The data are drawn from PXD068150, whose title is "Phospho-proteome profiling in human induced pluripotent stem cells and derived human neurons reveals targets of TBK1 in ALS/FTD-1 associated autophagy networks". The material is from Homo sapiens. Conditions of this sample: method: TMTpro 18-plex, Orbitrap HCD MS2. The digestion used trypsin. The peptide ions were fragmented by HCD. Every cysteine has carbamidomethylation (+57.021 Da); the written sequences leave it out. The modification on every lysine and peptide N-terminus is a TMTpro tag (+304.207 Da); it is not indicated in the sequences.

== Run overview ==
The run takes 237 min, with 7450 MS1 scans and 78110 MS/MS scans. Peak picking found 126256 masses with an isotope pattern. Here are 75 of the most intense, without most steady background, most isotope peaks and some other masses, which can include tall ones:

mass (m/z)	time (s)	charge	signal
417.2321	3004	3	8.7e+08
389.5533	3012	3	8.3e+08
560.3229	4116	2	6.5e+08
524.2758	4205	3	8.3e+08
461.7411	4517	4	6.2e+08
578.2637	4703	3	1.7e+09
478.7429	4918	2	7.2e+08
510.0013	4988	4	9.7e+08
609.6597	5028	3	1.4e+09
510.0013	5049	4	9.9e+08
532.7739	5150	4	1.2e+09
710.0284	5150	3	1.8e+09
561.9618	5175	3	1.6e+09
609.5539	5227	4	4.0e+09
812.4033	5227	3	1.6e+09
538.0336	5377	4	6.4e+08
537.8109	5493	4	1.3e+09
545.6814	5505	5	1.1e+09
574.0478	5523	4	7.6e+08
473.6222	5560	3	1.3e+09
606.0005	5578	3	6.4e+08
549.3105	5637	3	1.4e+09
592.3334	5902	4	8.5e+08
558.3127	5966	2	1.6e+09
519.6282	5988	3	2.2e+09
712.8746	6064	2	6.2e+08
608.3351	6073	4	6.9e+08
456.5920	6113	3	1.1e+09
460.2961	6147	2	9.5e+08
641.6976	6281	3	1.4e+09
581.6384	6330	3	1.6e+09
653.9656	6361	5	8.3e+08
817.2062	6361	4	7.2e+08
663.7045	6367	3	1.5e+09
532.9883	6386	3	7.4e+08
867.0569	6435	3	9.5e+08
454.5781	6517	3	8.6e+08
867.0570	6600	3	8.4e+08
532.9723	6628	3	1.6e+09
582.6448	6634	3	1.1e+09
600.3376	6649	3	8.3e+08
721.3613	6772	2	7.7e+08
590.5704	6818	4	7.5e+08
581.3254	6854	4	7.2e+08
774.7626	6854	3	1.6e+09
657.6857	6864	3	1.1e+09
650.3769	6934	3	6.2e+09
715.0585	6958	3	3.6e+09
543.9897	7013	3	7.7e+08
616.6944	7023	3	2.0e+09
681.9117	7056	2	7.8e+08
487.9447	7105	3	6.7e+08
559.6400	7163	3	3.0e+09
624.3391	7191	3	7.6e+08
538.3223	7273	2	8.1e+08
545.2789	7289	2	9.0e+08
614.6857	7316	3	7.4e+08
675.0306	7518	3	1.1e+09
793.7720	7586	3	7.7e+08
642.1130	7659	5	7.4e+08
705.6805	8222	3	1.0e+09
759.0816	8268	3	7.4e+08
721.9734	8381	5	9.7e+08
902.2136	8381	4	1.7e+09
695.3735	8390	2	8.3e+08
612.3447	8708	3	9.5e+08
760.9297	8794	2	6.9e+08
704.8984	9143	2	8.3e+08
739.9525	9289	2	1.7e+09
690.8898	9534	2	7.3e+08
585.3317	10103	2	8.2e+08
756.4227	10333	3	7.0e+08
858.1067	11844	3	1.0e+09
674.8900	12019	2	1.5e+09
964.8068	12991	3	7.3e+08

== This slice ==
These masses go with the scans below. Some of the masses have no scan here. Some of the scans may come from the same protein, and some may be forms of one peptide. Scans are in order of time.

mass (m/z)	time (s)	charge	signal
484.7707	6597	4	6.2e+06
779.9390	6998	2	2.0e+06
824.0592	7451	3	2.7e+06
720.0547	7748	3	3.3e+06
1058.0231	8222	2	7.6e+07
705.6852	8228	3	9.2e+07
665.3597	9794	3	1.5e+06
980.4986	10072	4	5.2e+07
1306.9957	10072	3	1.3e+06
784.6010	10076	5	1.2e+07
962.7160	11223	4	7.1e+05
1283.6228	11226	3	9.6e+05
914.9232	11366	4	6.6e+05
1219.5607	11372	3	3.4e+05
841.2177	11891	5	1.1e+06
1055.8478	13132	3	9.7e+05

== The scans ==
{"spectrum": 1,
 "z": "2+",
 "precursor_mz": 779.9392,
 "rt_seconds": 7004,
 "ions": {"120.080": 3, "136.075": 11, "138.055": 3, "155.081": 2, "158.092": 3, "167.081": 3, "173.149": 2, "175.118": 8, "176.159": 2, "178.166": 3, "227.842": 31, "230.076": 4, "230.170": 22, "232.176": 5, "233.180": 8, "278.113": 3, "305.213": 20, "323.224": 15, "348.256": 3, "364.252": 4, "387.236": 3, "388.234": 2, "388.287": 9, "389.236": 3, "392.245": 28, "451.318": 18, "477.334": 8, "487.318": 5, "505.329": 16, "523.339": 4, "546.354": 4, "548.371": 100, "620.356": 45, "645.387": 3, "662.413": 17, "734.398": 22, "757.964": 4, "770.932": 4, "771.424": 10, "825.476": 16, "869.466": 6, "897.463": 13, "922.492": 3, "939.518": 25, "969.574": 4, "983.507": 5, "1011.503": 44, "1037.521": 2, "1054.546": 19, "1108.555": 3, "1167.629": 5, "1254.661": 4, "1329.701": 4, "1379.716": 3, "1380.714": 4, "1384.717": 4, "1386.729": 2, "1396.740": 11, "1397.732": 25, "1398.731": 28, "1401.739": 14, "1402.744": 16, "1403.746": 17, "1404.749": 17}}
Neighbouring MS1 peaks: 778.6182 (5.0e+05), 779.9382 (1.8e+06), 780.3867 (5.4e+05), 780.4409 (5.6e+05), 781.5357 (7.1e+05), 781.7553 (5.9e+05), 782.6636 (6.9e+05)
Fragment ions:
548.371 → y2
620.356 → b3
1011.503 → b6
392.245 → b1
939.518 → y5
734.398 → b4
305.213 → whole tag
1054.546 → y6
451.318 → y1
662.413 → y3
505.329 → b2
825.476 → y4
897.463 → b5
136.075 → immonium Y
771.424 → precursor-NH3++
477.334 → a2
869.466 → a5
983.507 → a6
1167.629 → y7
487.318 → b2-H2O
230.076 → N[+0.9840]N internal
770.932 → precursor-H2O++
364.252 → a1
278.113 → NY internal
922.492 → y5-NH3
1108.555 → b7
645.387 → y3-NH3
1037.521 → y6-NH3
Best match: SIN[+0.9840]NYNPK (prob. 99%)
Protein: YTH domain-containing family protein 2 (YTHDF2, Q9Y5A9)

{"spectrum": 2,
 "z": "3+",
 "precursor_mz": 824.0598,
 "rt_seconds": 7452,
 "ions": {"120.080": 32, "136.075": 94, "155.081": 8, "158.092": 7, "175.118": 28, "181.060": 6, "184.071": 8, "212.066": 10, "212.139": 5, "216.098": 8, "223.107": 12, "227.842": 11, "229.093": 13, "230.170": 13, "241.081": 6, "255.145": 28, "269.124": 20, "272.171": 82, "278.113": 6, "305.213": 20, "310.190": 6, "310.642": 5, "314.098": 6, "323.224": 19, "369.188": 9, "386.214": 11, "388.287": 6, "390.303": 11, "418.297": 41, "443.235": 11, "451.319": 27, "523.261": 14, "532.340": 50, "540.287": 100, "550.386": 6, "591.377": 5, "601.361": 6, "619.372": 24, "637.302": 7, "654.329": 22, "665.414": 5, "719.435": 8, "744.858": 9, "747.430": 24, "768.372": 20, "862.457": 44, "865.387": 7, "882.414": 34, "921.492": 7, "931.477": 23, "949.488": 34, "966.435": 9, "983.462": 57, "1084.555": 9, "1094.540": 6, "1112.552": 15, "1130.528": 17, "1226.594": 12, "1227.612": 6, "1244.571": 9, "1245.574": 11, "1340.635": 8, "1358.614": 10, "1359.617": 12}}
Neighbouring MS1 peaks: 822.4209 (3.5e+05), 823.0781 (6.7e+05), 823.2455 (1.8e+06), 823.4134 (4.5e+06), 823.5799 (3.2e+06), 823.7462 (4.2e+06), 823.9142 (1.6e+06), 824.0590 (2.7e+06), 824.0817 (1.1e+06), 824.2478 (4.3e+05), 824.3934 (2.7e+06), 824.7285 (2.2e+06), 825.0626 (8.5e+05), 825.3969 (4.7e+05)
Fragment ions:
540.287 → y5
136.075 → immonium Y
272.171 → y2
983.462 → y9
532.340 → b2
862.457 → b5
418.297 → b1
882.414 → y8
949.488 → b6
120.080 → immonium F
255.145 → y2-NH3
175.118 → y1
619.372 → b3
747.430 → b4
931.477 → b6-H2O
654.329 → y6
305.213 → whole tag
269.124 → NPG internal
768.372 → y7
1130.528 → y10
1112.552 → b7
523.261 → y5-NH3
229.093 → NN internal
1359.617 → y12 isotope
1226.594 → b8
390.303 → a1
443.235 → y4
386.214 → y3
1245.574 → y11 isotope
1358.614 → y12
966.435 → y9-NH3
1084.555 → a7
1244.571 → y11
369.188 → y3-NH3
1340.635 → b9
719.435 → a4
216.098 → SQ internal
155.081 → PG internal
865.387 → y8-NH3
158.092 → y1-NH3
921.492 → a6
637.302 → y6-NH3
601.361 → b3-H2O
278.113 → YN internal
1094.540 → b7-H2O
591.377 → a3
Best match: LNSQDSYNNFTNNNPGNPR (prob. 99%)
Protein: BCAS3 microtubule associated cell migration factor (BCAS3, Q9H6U6)

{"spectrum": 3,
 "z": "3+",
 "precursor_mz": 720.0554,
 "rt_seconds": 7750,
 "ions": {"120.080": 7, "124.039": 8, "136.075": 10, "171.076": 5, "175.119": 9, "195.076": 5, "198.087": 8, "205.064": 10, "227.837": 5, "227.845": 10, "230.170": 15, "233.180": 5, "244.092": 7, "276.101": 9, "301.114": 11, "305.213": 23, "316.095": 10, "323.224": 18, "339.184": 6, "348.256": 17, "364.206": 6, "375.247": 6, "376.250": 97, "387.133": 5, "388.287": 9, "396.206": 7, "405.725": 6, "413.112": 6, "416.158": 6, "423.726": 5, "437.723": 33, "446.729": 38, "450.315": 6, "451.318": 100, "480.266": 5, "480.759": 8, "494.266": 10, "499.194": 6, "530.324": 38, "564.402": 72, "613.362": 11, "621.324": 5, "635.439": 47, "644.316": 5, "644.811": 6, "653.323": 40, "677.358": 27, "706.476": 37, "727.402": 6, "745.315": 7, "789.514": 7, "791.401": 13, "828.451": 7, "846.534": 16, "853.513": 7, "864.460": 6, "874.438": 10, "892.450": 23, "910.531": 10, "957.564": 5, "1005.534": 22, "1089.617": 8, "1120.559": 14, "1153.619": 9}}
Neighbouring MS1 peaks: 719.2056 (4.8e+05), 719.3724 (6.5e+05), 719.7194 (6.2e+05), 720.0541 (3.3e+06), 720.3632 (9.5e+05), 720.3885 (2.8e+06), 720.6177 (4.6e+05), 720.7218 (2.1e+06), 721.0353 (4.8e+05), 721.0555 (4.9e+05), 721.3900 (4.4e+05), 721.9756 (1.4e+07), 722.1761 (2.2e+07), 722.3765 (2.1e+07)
Fragment ions:
451.318 → y1
376.250 → b1
564.402 → y2
635.439 → y3
530.324 → b3
706.476 → y4
677.358 → b4
305.213 → whole tag
892.450 → b6
1005.534 → b7
348.256 → a1
846.534 → y6-CH4SO
1120.559 → b8
791.401 → b5
301.114 → DQG internal
613.362 → b4-CH4SO
910.531 → y6
205.064 → GM[+15.9949] internal
874.438 → b6-H2O
1153.619 → y8
276.101 → GM[+15.9949]A internal
1089.617 → y8-CH4SO
244.092 → DQ internal
853.513 → y5
789.514 → y5-CH4SO
828.451 → b6-CH4SO
727.402 → b5-CH4SO
864.460 → a6
416.158 → PGM[+15.9949]N internal
Best match: APGM[+15.9949]NTIDQGM[+15.9949]AALK (prob. 99%)
Protein: YTH domain-containing family protein 2 (YTHDF2, Q9Y5A9)

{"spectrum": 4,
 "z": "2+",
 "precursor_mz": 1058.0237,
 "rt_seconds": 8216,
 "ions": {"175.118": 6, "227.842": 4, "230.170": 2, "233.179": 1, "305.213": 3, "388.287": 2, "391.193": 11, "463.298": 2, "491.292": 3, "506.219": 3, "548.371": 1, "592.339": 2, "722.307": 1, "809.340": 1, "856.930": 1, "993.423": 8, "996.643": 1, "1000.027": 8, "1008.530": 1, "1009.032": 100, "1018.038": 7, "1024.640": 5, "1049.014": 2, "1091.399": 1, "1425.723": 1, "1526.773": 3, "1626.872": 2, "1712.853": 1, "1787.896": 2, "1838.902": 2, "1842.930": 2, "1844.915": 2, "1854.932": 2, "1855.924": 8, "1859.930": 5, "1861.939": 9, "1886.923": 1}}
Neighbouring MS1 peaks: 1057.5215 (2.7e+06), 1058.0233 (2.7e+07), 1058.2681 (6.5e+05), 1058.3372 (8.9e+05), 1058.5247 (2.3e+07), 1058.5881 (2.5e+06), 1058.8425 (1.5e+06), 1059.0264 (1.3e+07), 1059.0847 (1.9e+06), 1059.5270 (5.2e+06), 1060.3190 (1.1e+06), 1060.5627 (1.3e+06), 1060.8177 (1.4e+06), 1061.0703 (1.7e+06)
Fragment ions:
1009.032 → precursor-H3PO4++
391.193 → y3
993.423 → y9-H3PO4
175.118 → y1
1024.640 → b3
305.213 → whole tag
491.292 → b1
1526.773 → y11-H3PO4
506.219 → y4
463.298 → a1
1626.872 → b9-H3PO4
1049.014 → precursor-H2O++
1842.930 → b11-H3PO4
592.339 → b2
722.307 → y6-H3PO4
1425.723 → y10-H3PO4
1091.399 → y9
809.340 → y7-H3PO4
996.643 → a3
Best match: WTKPSSFS[+79.9663]DSER (prob. 80%); WTKPSS[+79.9663]FSDSER (prob. 15%)
Protein: LEM domain-containing protein 2 (LEMD2, Q8NC56)

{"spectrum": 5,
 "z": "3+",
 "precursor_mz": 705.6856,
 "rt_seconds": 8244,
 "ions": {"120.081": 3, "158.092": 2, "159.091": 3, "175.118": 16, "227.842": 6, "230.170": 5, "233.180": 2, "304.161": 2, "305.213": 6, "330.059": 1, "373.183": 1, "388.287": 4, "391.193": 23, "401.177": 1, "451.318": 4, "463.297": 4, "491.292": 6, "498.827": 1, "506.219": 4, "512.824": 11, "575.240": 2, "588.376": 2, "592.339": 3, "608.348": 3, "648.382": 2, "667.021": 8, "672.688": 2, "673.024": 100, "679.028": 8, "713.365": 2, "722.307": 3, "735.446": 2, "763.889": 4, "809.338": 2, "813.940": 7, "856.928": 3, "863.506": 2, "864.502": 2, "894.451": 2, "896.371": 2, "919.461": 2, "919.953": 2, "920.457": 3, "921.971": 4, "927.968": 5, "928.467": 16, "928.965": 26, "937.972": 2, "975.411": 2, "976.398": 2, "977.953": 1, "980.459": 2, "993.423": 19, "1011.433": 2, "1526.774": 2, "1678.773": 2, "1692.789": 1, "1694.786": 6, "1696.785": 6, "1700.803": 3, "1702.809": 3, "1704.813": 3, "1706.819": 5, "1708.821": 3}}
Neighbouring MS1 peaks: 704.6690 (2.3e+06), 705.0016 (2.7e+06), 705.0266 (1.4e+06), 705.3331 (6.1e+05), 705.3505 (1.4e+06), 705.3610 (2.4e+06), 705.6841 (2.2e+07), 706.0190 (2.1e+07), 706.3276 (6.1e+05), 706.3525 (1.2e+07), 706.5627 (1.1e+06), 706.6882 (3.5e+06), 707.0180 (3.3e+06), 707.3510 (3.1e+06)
Fragment ions:
673.024 → precursor-H3PO4+++
391.193 → y3
993.423 → y9-H3PO4
175.118 → y1
512.824 → b3++
813.940 → b9-H3PO4++
491.292 → b1
305.213 → whole tag
506.219 → y4
463.297 → a1
763.889 → y11-H3PO4++
921.971 → b11-H3PO4++
592.339 → b2
159.091 → immonium W
120.081 → immonium F
722.307 → y6-H3PO4
713.365 → y10-H3PO4++
896.371 → y8-H3PO4
809.338 → y7-H3PO4
158.092 → y1-NH3
304.161 → y2
648.382 → b6++
575.240 → y5-H3PO4
1526.774 → y11-H3PO4
373.183 → y3-H2O
Best match: WTKPSSFS[+79.9663]DSER (prob. 98%)
Protein: LEM domain-containing protein 2 (LEMD2, Q8NC56)

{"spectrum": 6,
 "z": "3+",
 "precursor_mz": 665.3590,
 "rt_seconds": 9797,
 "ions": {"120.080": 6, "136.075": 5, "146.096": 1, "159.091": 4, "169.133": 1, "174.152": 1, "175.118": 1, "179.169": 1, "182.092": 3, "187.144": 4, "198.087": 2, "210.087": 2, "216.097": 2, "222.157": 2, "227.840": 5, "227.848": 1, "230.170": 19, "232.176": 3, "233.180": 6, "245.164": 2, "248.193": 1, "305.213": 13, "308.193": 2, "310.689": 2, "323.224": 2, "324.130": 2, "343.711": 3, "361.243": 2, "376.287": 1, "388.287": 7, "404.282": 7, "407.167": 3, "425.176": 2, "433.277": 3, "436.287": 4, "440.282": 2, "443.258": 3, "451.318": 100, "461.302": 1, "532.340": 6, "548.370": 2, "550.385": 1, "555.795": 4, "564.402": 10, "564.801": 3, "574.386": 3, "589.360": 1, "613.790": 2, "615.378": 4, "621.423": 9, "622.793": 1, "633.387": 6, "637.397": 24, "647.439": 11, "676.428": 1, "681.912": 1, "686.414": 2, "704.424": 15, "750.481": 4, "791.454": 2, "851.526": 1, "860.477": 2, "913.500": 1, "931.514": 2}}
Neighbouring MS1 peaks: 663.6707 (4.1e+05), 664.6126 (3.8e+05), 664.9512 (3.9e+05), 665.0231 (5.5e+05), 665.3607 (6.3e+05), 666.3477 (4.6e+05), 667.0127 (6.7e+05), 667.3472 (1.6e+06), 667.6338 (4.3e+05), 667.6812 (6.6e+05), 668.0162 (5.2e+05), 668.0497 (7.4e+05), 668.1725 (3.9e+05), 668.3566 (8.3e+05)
Fragment ions:
451.318 → y1
637.397 → y2
704.424 → b4
305.213 → whole tag
404.282 → b1
532.340 → b2
633.387 → b3
159.091 → immonium W
750.481 → y3
615.378 → b3-H2O
931.514 → b7-H3PO4
686.414 → b4-H2O
310.689 → y2-NH3++
216.097 → NT internal
860.477 → b6-H3PO4
198.087 → NT-H2O internal
791.454 → b5
676.428 → a4
376.287 → a1
851.526 → y4
Best match: VQTASS[+79.9663]ANTLWK (prob. 95%)
Protein: Arf-GAP with SH3 domain, ANK repeat and PH domain-containing protein 2 (ASAP2, O43150)

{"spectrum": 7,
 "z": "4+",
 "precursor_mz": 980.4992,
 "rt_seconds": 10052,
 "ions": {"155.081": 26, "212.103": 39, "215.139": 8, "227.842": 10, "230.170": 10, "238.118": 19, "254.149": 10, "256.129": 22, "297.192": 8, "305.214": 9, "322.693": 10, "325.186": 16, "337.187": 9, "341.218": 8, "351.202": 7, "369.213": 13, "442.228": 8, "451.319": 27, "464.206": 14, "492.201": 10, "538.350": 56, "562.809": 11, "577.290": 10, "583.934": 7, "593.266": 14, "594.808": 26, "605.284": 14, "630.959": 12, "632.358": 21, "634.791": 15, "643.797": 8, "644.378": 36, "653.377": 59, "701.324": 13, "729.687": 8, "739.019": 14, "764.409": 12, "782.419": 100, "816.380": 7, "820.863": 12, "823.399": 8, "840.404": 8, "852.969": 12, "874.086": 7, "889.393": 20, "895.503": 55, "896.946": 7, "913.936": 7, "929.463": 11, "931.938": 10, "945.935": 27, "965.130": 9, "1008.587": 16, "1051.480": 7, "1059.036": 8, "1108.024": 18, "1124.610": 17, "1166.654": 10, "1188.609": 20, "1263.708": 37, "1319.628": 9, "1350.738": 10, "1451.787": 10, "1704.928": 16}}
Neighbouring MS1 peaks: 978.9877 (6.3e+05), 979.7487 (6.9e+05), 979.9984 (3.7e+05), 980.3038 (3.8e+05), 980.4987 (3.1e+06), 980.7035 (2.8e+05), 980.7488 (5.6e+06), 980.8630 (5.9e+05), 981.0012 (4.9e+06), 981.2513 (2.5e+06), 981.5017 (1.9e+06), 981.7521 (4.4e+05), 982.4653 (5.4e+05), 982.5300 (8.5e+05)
Fragment ions:
782.419 → y4
653.377 → y3
538.350 → y2
895.503 → y5
212.103 → PN internal
1263.708 → y9
644.378 → b3-H3PO4
451.319 → y1
945.935 → b13++
594.808 → b8-H3PO4++
155.081 → PG internal
256.129 → PGT internal
632.358 → y9++
1188.609 → b8-H3PO4
889.393 → b12++
238.118 → PGT-H2O internal
1108.024 → b16++
325.186 → LPN internal
1008.587 → y6
1704.928 → y14
634.791 → b8-H2O++
593.266 → b7++
739.019 → b16+++
605.284 → PPCHL internal
701.324 → b15+++
369.213 → PGTL internal
820.863 → b11++
852.969 → y14++
630.959 → b13+++
764.409 → y4-H2O
322.693 → b3-H3PO4++
254.149 → PGV internal
1166.654 → y8
1350.738 → y10
1451.787 → y11
492.201 → PPCH internal
305.214 → whole tag
1319.628 → b21-H2O++
823.399 → b19+++
643.797 → b8++
840.404 → b12-H3PO4++
442.228 → PGVTS internal
1059.036 → b16-H3PO4++
215.139 → TL internal
896.946 → b13-H3PO4++
1051.480 → b15++
Best match: RNS[+79.9663]PM[+15.9949]AQTPPCHLPNIPGVTSPGTLIEDSK (prob. 98%)
Protein: Eukaryotic translation initiation factor 4E-binding protein 2 (EIF4EBP2, Q13542)

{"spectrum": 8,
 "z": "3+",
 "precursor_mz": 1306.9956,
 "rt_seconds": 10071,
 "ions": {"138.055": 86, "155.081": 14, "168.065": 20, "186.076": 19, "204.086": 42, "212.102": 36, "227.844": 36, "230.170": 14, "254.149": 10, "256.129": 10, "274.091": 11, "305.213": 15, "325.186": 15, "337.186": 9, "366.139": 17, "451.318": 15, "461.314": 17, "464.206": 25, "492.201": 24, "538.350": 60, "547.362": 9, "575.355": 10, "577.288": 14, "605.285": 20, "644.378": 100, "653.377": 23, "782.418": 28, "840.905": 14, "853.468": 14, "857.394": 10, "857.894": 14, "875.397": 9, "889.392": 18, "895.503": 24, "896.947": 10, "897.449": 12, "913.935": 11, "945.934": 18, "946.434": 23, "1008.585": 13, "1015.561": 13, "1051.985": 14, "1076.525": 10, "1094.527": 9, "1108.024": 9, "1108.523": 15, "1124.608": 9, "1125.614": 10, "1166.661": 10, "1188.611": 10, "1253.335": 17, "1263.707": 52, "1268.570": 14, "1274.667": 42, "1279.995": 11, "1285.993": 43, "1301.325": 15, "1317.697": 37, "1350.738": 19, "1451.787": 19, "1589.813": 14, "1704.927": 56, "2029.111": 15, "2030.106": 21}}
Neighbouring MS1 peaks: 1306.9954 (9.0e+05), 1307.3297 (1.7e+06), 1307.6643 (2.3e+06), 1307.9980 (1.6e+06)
The same neutral mass as scan 7, in a different charge state and at about the same time. Recurring here: that scan's y4, y5, y6, y8, y9, y10, y11 and y14.
Fragment ions:
644.378 → b3-H3PO4
538.350 → y2
1704.927 → y14
1263.707 → y9
212.102 → PN internal
782.418 → y4
492.201 → PPCH internal
895.503 → y5
946.434 → b13++ isotope
653.377 → y3
2030.106 → y17 isotope
605.285 → PPCHL internal
1451.787 → y11
1350.738 → y10
945.934 → b13++
889.392 → b12++
461.314 → b1
1301.325 → precursor-NH3+++
305.213 → whole tag
325.186 → LPN internal
451.318 → y1
1108.523 → b16++ isotope
2029.111 → y17
155.081 → PG internal
1268.570 → b8-H2O
1008.585 → y6
897.449 → b13-H3PO4++ isotope
1188.611 → b8-H3PO4
575.355 → b2
254.149 → PGV internal
896.947 → b13-H3PO4++
256.129 → PGT internal
1166.661 → y8
547.362 → a2
1108.024 → b16++
Best match: RNS[+79.9663]PM[+15.9949]AQTPPCHLPNIPGVTSPGTLIEDSK (prob. 90%); RNSPM[+15.9949]AQT[+79.9663]PPCHLPNIPGVTSPGTLIEDSK (prob. 10%)
Protein: Eukaryotic translation initiation factor 4E-binding protein 2 (EIF4EBP2, Q13542)

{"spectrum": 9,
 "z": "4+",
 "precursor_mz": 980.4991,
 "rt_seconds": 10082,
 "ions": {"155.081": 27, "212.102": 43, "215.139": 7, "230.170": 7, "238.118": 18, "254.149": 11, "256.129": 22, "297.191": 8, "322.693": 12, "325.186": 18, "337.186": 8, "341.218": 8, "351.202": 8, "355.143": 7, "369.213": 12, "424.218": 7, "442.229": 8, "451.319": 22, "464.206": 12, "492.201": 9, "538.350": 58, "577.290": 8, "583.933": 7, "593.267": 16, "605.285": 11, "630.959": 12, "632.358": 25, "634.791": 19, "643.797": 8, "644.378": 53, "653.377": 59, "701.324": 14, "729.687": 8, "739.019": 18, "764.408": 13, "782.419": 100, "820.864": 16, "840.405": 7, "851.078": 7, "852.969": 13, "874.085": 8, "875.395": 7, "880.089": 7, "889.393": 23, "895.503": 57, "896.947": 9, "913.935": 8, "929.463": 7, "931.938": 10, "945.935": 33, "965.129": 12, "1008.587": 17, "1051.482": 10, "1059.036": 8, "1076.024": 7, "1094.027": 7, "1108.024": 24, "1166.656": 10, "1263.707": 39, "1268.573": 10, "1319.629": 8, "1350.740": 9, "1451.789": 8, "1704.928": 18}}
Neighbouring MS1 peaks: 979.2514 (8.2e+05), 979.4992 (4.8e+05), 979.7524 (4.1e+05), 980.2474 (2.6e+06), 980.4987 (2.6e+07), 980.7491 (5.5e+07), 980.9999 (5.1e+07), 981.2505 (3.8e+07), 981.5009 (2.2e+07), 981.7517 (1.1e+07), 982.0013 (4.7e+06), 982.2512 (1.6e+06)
The same precursor as scan 7. The peaks in common include that scan's y6, y8, y9, y9++, y10, y11, y14 and y14++.
Fragment ions:
782.419 → y4
653.377 → y3
538.350 → y2
895.503 → y5
644.378 → b3-H3PO4
212.102 → PN internal
1263.707 → y9
945.935 → b13++
155.081 → PG internal
632.358 → y9++
1108.024 → b16++
889.393 → b12++
451.319 → y1
256.129 → PGT internal
634.791 → b8-H2O++
238.118 → PGT-H2O internal
325.186 → LPN internal
1704.928 → y14
739.019 → b16+++
1008.587 → y6
820.864 → b11++
593.267 → b7++
701.324 → b15+++
852.969 → y14++
764.408 → y4-H2O
322.693 → b3-H3PO4++
630.959 → b13+++
369.213 → PGTL internal
605.285 → PPCHL internal
254.149 → PGV internal
1051.482 → b15++
1268.573 → b8-H2O
1166.656 → y8
492.201 → PPCH internal
1350.740 → y10
896.947 → b13-H3PO4++
643.797 → b8++
1451.789 → y11
1319.629 → b21-H2O++
442.229 → PGVTS internal
1059.036 → b16-H3PO4++
215.139 → TL internal
840.405 → b12-H3PO4++
355.143 → PPC internal
424.218 → QTPP internal
Best match: RNS[+79.9663]PM[+15.9949]AQTPPCHLPNIPGVTSPGTLIEDSK (prob. 98%)
Protein: Eukaryotic translation initiation factor 4E-binding protein 2 (EIF4EBP2, Q13542)

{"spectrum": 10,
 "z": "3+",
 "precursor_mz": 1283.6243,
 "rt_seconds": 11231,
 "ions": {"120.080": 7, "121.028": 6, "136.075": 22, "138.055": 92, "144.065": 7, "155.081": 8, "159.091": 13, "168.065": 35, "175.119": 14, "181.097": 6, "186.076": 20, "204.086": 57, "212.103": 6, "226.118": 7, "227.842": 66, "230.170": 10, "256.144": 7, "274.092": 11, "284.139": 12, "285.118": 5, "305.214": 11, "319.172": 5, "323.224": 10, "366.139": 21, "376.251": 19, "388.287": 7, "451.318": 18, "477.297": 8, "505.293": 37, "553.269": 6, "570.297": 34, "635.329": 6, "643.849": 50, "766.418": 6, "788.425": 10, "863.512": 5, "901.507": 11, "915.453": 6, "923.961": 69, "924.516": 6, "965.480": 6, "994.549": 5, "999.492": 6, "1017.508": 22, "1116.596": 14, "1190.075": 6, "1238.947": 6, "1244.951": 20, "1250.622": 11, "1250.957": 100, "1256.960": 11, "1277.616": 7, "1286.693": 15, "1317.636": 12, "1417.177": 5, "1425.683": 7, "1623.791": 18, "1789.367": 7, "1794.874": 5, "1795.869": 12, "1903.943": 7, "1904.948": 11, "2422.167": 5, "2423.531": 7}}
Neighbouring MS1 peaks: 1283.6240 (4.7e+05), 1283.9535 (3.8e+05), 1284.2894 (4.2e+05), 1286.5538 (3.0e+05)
Fragment ions:
1250.957 → precursor-H3PO4+++ isotope
923.961 → y18++
643.849 → y12++
505.293 → b2
136.075 → immonium Y
1017.508 → y10
376.251 → b1
1286.693 → y12
175.119 → y1
1116.596 → b7
159.091 → immonium W
1317.636 → y27-H3PO4++
305.214 → whole tag
901.507 → b5
1250.622 → precursor-H3PO4+++
1904.948 → b16-H3PO4 isotope
788.425 → b4
477.297 → a2
1903.943 → b16-H3PO4
226.118 → PGA internal
1277.616 → precursor-NH3+++
965.480 → y19-H3PO4++
999.492 → y10-H2O
1190.075 → y24-H3PO4++
915.453 → y18-NH3++
319.172 → y3
Best match: AEPWLSQPASGSAYAT[+79.9663]PGAYGDIRPSAASWVGSR via the M+1 peak (prob. 85%); none of these (prob. 15%)
Protein: LEM domain-containing protein 2 (LEMD2, Q8NC56)

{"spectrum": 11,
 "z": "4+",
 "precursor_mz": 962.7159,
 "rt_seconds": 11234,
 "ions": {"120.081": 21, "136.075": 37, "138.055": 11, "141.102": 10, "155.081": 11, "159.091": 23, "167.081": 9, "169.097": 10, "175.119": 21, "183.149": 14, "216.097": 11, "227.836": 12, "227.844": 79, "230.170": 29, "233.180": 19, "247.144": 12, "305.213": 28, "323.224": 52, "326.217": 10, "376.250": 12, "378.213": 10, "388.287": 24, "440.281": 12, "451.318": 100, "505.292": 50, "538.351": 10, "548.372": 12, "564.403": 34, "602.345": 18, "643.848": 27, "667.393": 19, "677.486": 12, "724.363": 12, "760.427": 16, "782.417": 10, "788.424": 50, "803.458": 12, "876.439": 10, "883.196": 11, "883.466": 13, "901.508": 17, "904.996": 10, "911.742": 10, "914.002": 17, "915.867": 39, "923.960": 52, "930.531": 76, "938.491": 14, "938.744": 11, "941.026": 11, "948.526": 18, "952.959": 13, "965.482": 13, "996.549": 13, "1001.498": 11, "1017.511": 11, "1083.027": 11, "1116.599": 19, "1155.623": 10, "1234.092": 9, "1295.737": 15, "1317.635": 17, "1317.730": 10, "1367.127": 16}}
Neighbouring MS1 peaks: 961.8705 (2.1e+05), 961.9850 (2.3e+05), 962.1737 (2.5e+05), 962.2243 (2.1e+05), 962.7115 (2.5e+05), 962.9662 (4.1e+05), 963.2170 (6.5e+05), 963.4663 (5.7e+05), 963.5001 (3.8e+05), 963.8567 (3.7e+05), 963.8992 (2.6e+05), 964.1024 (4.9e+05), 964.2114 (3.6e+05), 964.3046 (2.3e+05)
Fragment ions:
923.960 → y18++
788.424 → b4
505.292 → b2
136.075 → immonium Y
305.213 → whole tag
643.848 → y12++
159.091 → immonium W
175.119 → y1
1116.599 → b7
602.345 → b3
1317.635 → y27-H3PO4++
901.508 → b5
760.427 → a4
965.482 → y19-H3PO4++
376.250 → b1
1017.511 → y10
216.097 → ASG internal
Best match: AEPWLSQPASGSAYAT[+79.9663]PGAYGDIRPSAASWVGSR (prob. 70%); AEPWLSQPAS[+79.9663]GSAYATPGAYGDIRPSAASWVGSR (prob. 10%); AEPWLSQPASGS[+79.9663]AYATPGAYGDIRPSAASWVGSR (prob. 5%); none of these (prob. 15%)
Protein: LEM domain-containing protein 2 (LEMD2, Q8NC56)

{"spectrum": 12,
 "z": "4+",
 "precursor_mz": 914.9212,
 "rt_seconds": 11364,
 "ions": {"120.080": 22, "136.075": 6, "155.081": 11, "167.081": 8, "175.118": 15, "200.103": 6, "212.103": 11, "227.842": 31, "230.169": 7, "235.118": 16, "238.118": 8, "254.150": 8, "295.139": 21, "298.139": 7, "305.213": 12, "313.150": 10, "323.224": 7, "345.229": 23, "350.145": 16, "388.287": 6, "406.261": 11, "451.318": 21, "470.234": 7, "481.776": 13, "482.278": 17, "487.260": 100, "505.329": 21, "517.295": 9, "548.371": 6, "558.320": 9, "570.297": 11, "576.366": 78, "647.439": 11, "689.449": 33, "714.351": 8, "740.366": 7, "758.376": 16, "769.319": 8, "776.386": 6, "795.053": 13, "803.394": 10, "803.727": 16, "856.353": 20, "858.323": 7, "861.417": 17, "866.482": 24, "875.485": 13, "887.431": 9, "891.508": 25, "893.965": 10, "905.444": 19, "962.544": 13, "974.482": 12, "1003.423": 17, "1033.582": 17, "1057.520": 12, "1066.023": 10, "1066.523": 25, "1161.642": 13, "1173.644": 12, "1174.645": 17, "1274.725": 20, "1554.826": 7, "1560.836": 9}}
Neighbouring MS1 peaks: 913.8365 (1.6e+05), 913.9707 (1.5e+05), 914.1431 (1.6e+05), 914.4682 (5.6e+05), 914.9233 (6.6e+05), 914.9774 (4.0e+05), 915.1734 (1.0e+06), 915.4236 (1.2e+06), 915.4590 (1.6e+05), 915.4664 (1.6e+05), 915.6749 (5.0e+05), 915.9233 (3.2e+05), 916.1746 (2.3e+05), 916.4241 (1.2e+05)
Fragment ions:
487.260 → y5
576.366 → b3
689.449 → b4
891.508 → b6
1066.523 → b17-H3PO4++ isotope
120.080 → immonium F
505.329 → b2
856.353 → y8
1274.725 → b10
905.444 → y9-H3PO4
1003.423 → y9
1033.582 → b8
350.145 → PHD internal
758.376 → y8-H3PO4
235.118 → PH internal
175.118 → y1
1161.642 → b9
962.544 → b7
305.213 → whole tag
155.081 → PG internal
212.103 → PGG internal
406.261 → b1
570.297 → y6-H3PO4
1066.023 → b17-H3PO4++
313.150 → PGGT internal
893.965 → b14++
769.319 → y7
470.234 → y5-NH3
136.075 → immonium Y
200.103 → AQ internal
548.371 → a3
Best match: TVAISDAAQLPHDYCTT[+79.9663]PGGTLFSTT[+79.9663]PGGTR (prob. 75%); TVAISDAAQLPHDYCT[+79.9663]TPGGTLFSTT[+79.9663]PGGTR (prob. 20%)
Protein: Eukaryotic translation initiation factor 4E-binding protein 2 (EIF4EBP2, Q13542)

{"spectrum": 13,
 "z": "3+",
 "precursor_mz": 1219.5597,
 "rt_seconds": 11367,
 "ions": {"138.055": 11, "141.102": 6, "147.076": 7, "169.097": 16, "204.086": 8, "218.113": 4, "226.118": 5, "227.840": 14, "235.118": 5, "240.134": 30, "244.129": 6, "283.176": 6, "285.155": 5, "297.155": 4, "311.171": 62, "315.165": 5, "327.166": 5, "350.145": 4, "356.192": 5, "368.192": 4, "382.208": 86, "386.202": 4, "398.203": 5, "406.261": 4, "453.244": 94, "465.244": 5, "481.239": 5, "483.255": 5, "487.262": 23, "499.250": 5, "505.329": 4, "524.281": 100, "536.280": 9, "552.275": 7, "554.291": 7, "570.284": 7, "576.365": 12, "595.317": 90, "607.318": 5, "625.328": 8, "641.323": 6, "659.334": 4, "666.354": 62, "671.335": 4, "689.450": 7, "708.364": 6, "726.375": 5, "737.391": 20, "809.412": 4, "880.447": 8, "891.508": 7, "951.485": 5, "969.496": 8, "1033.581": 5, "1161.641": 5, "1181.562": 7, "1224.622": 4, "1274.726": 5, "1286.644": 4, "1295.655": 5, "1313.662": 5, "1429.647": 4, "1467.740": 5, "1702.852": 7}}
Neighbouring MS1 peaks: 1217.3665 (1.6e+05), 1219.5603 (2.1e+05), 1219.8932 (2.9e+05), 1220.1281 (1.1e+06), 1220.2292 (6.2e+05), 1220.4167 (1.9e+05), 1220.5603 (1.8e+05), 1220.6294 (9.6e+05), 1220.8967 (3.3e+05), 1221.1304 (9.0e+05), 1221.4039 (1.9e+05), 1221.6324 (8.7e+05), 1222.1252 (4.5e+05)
Fragment ions:
487.262 → y5
576.365 → b3
891.508 → b6
689.450 → b4
1161.641 → b9
1274.726 → b10
1033.581 → b8
505.329 → b2
406.261 → b1
Best match: TVAISDAAQLPHDYCTTPGGTLFS[+79.9663]TT[+79.9663]PGGTR (prob. 20%); TVAISDAAQLPHDYCTT[+79.9663]PGGTLFSTT[+79.9663]PGGTR (prob. 15%); TVAISDAAQLPHDYCT[+79.9663]TPGGTLFSTT[+79.9663]PGGTR (prob. 5%); TVAISDAAQLPHDY[+79.9663]CTTPGGTLFSTT[+79.9663]PGGTR (prob. 5%); none of these (prob. 55%)
Protein: Eukaryotic translation initiation factor 4E-binding protein 2 (EIF4EBP2, Q13542), if the peptide is right

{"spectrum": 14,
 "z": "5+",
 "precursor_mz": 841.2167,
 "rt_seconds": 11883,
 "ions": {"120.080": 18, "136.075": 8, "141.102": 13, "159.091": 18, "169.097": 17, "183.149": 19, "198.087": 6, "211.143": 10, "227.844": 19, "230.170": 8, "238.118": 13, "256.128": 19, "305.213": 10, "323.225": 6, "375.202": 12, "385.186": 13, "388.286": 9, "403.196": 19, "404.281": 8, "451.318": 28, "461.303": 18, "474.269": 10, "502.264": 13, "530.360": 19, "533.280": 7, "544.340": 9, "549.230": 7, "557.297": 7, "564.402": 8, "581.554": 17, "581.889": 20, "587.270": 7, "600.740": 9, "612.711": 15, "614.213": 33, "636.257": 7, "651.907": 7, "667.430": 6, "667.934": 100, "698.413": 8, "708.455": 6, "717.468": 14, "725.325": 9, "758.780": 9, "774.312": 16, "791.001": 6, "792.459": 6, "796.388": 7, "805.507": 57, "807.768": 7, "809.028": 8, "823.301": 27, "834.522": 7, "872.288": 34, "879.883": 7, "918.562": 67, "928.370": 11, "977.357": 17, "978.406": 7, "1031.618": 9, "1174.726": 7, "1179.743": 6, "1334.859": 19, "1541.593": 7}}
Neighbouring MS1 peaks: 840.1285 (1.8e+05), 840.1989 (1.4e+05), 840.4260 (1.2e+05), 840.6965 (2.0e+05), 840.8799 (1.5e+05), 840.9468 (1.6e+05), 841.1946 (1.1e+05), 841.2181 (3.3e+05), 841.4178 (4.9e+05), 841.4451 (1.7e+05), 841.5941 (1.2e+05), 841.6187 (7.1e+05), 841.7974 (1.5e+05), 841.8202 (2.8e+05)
Fragment ions:
667.934 → y7++
918.562 → y12++
805.507 → y5
872.288 → b12++
614.213 → b13+++
451.318 → y1
823.301 → b12-H3PO4++
256.128 → PAS internal
1334.859 → y7
530.360 → PK internal
183.149 → PL-CO internal
403.196 → PASF internal
120.080 → immonium F
169.097 → PA internal
977.357 → b14++
612.711 → y12+++
717.468 → y8++
502.264 → PASFV internal
141.102 → PA-CO internal
238.118 → PAS-H2O internal
928.370 → b14-H3PO4++
305.213 → whole tag
211.143 → PL internal
758.780 → b11-H3PO4++
1031.618 → y15-NH3++
564.402 → y2
807.768 → b11++
651.907 → b14+++
557.297 → b2
834.522 → y10++
708.455 → y4
791.001 → y9++
Best match: HDSS[+79.9663]GS[+79.9663]GHS[+79.9663]AFEPLVASGVPASFVPKPGSLK (prob. 25%); HDS[+79.9663]SGS[+79.9663]GHS[+79.9663]AFEPLVASGVPASFVPKPGSLK (prob. 25%); HDS[+79.9663]S[+79.9663]GSGHS[+79.9663]AFEPLVASGVPASFVPKPGSLK (prob. 20%); HDS[+79.9663]S[+79.9663]GS[+79.9663]GHSAFEPLVASGVPASFVPKPGSLK (prob. 15%); none of these (prob. 15%)
Protein: Nuclear envelope pore membrane protein POM 121C (POM121C, A8CG34)

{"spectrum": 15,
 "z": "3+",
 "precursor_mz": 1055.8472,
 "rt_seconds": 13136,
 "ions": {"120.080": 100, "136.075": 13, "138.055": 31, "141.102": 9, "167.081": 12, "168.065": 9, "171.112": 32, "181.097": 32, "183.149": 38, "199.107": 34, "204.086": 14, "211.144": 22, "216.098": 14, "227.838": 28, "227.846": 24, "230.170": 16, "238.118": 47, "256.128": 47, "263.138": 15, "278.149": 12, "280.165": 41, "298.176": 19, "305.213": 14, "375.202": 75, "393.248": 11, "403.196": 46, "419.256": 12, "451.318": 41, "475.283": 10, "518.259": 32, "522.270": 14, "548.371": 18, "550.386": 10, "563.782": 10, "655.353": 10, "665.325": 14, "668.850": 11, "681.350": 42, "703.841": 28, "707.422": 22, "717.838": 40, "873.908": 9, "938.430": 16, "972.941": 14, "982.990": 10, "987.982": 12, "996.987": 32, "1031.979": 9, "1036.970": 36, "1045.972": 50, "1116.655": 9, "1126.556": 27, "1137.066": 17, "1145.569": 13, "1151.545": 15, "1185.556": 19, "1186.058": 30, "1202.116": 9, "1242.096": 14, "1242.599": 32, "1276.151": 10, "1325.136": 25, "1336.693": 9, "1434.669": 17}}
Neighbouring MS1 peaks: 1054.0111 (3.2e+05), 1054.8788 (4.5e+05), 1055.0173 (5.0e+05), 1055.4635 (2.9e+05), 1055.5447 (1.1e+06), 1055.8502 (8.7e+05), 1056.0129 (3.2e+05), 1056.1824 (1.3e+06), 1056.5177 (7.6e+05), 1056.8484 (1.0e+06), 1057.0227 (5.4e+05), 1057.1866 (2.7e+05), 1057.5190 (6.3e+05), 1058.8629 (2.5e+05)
Fragment ions:
120.080 → immonium F
1045.972 → b15++
256.128 → PTG internal
238.118 → PTG-H2O internal
403.196 → y4-H2O
681.350 → b3
280.165 → PLS-H2O internal
717.838 → b9++
183.149 → PL-CO internal
1036.970 → b15-H2O++
199.107 → PT internal
996.987 → b15-H3PO4++
1242.599 → b19-H2O++ isotope
181.097 → PT-H2O internal
171.112 → PT-CO internal
518.259 → y5
1186.058 → b18-H2O++ isotope
1126.556 → b7-H3PO4
1325.136 → y24-H3PO4++
211.144 → PL internal
298.176 → PLS internal
1185.556 → b18-H2O++
1434.669 → b9
938.430 → b13++
263.138 → y2
1242.096 → b19-H2O++
305.213 → whole tag
972.941 → b14-H2O++
665.325 → y6
216.098 → TN internal
1145.569 → b18-H3PO4++
136.075 → immonium Y
419.256 → b1
668.850 → b9-H3PO4++
563.782 → b7-H3PO4++
1202.116 → b19-H3PO4++
873.908 → b12++
1336.693 → b9-H3PO4
Best match: NFDGYRS[+79.9663]PLPTNESQPLSLFPTGFP (prob. 90%)
Protein: BCAS3 microtubule associated cell migration factor (BCAS3, Q9H6U6)

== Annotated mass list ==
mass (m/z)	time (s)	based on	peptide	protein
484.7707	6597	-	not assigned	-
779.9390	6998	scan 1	SIN[+0.9840]NYNPK	YTHDF2
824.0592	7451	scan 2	LNSQDSYNNFTNNNPGNPR	BCAS3
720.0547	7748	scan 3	APGM[+15.9949]NTIDQGM[+15.9949]AALK	YTHDF2
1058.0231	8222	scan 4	WTKPSSFS[+79.9663]DSER (site uncertain)	LEMD2
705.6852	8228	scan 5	WTKPSSFS[+79.9663]DSER	LEMD2
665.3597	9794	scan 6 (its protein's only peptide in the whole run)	VQTASS[+79.9663]ANTLWK	ASAP2 (rests on one peptide)
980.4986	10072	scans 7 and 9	RNS[+79.9663]PM[+15.9949]AQTPPCHLPNIPGVTSPGTLIEDSK	EIF4EBP2
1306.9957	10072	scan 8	RNS[+79.9663]PM[+15.9949]AQTPPCHLPNIPGVTSPGTLIEDSK (site uncertain)	EIF4EBP2
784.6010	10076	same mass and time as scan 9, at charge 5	RNS[+79.9663]PM[+15.9949]AQTPPCHLPNIPGVTSPGTLIEDSK	EIF4EBP2
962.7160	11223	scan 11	AEPWLSQPASGSAYAT[+79.9663]PGAYGDIRPSAASWVGSR (site uncertain)	LEMD2
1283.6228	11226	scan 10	AEPWLSQPASGSAYAT[+79.9663]PGAYGDIRPSAASWVGSR via the M+1 peak	LEMD2
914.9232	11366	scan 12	TVAISDAAQLPHDYCTT[+79.9663]PGGTLFSTT[+79.9663]PGGTR (site uncertain)	EIF4EBP2
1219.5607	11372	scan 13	TVAISDAAQLPHDYCTTPGGTLFS[+79.9663]TT[+79.9663]PGGTR (only a guess)	EIF4EBP2, if the peptide is right
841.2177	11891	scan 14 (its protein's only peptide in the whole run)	HDSS[+79.9663]GS[+79.9663]GHS[+79.9663]AFEPLVASGVPASFVPKPGSLK (site uncertain)	POM121C (rests on one peptide)
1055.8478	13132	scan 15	NFDGYRS[+79.9663]PLPTNESQPLSLFPTGFP	BCAS3

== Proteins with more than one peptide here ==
- Scans 1 and 3: 2 peptides of YTH domain-containing family protein 2 (YTHDF2, Q9Y5A9). These scans cover residues 179-193 and 394-401 of its 579 residues.
- Scans 2 and 15: 2 peptides of BCAS3 microtubule associated cell migration factor (BCAS3, Q9H6U6). These scans cover residues 498-516 and 904-928 of its 928 residues.
- Scans 4, 5, 10 and 11: 2 peptides of LEM domain-containing protein 2 (LEMD2, Q8NC56). These scans cover residues 85-118 and 492-503 of its 503 residues.
- Scans 7, 8, 9 and 12: 2 peptides of Eukaryotic translation initiation factor 4E-binding protein 2 (EIF4EBP2, Q13542). These scans cover residues 21-51 and 63-92 of its 120 residues. Scan 13 may belong here too.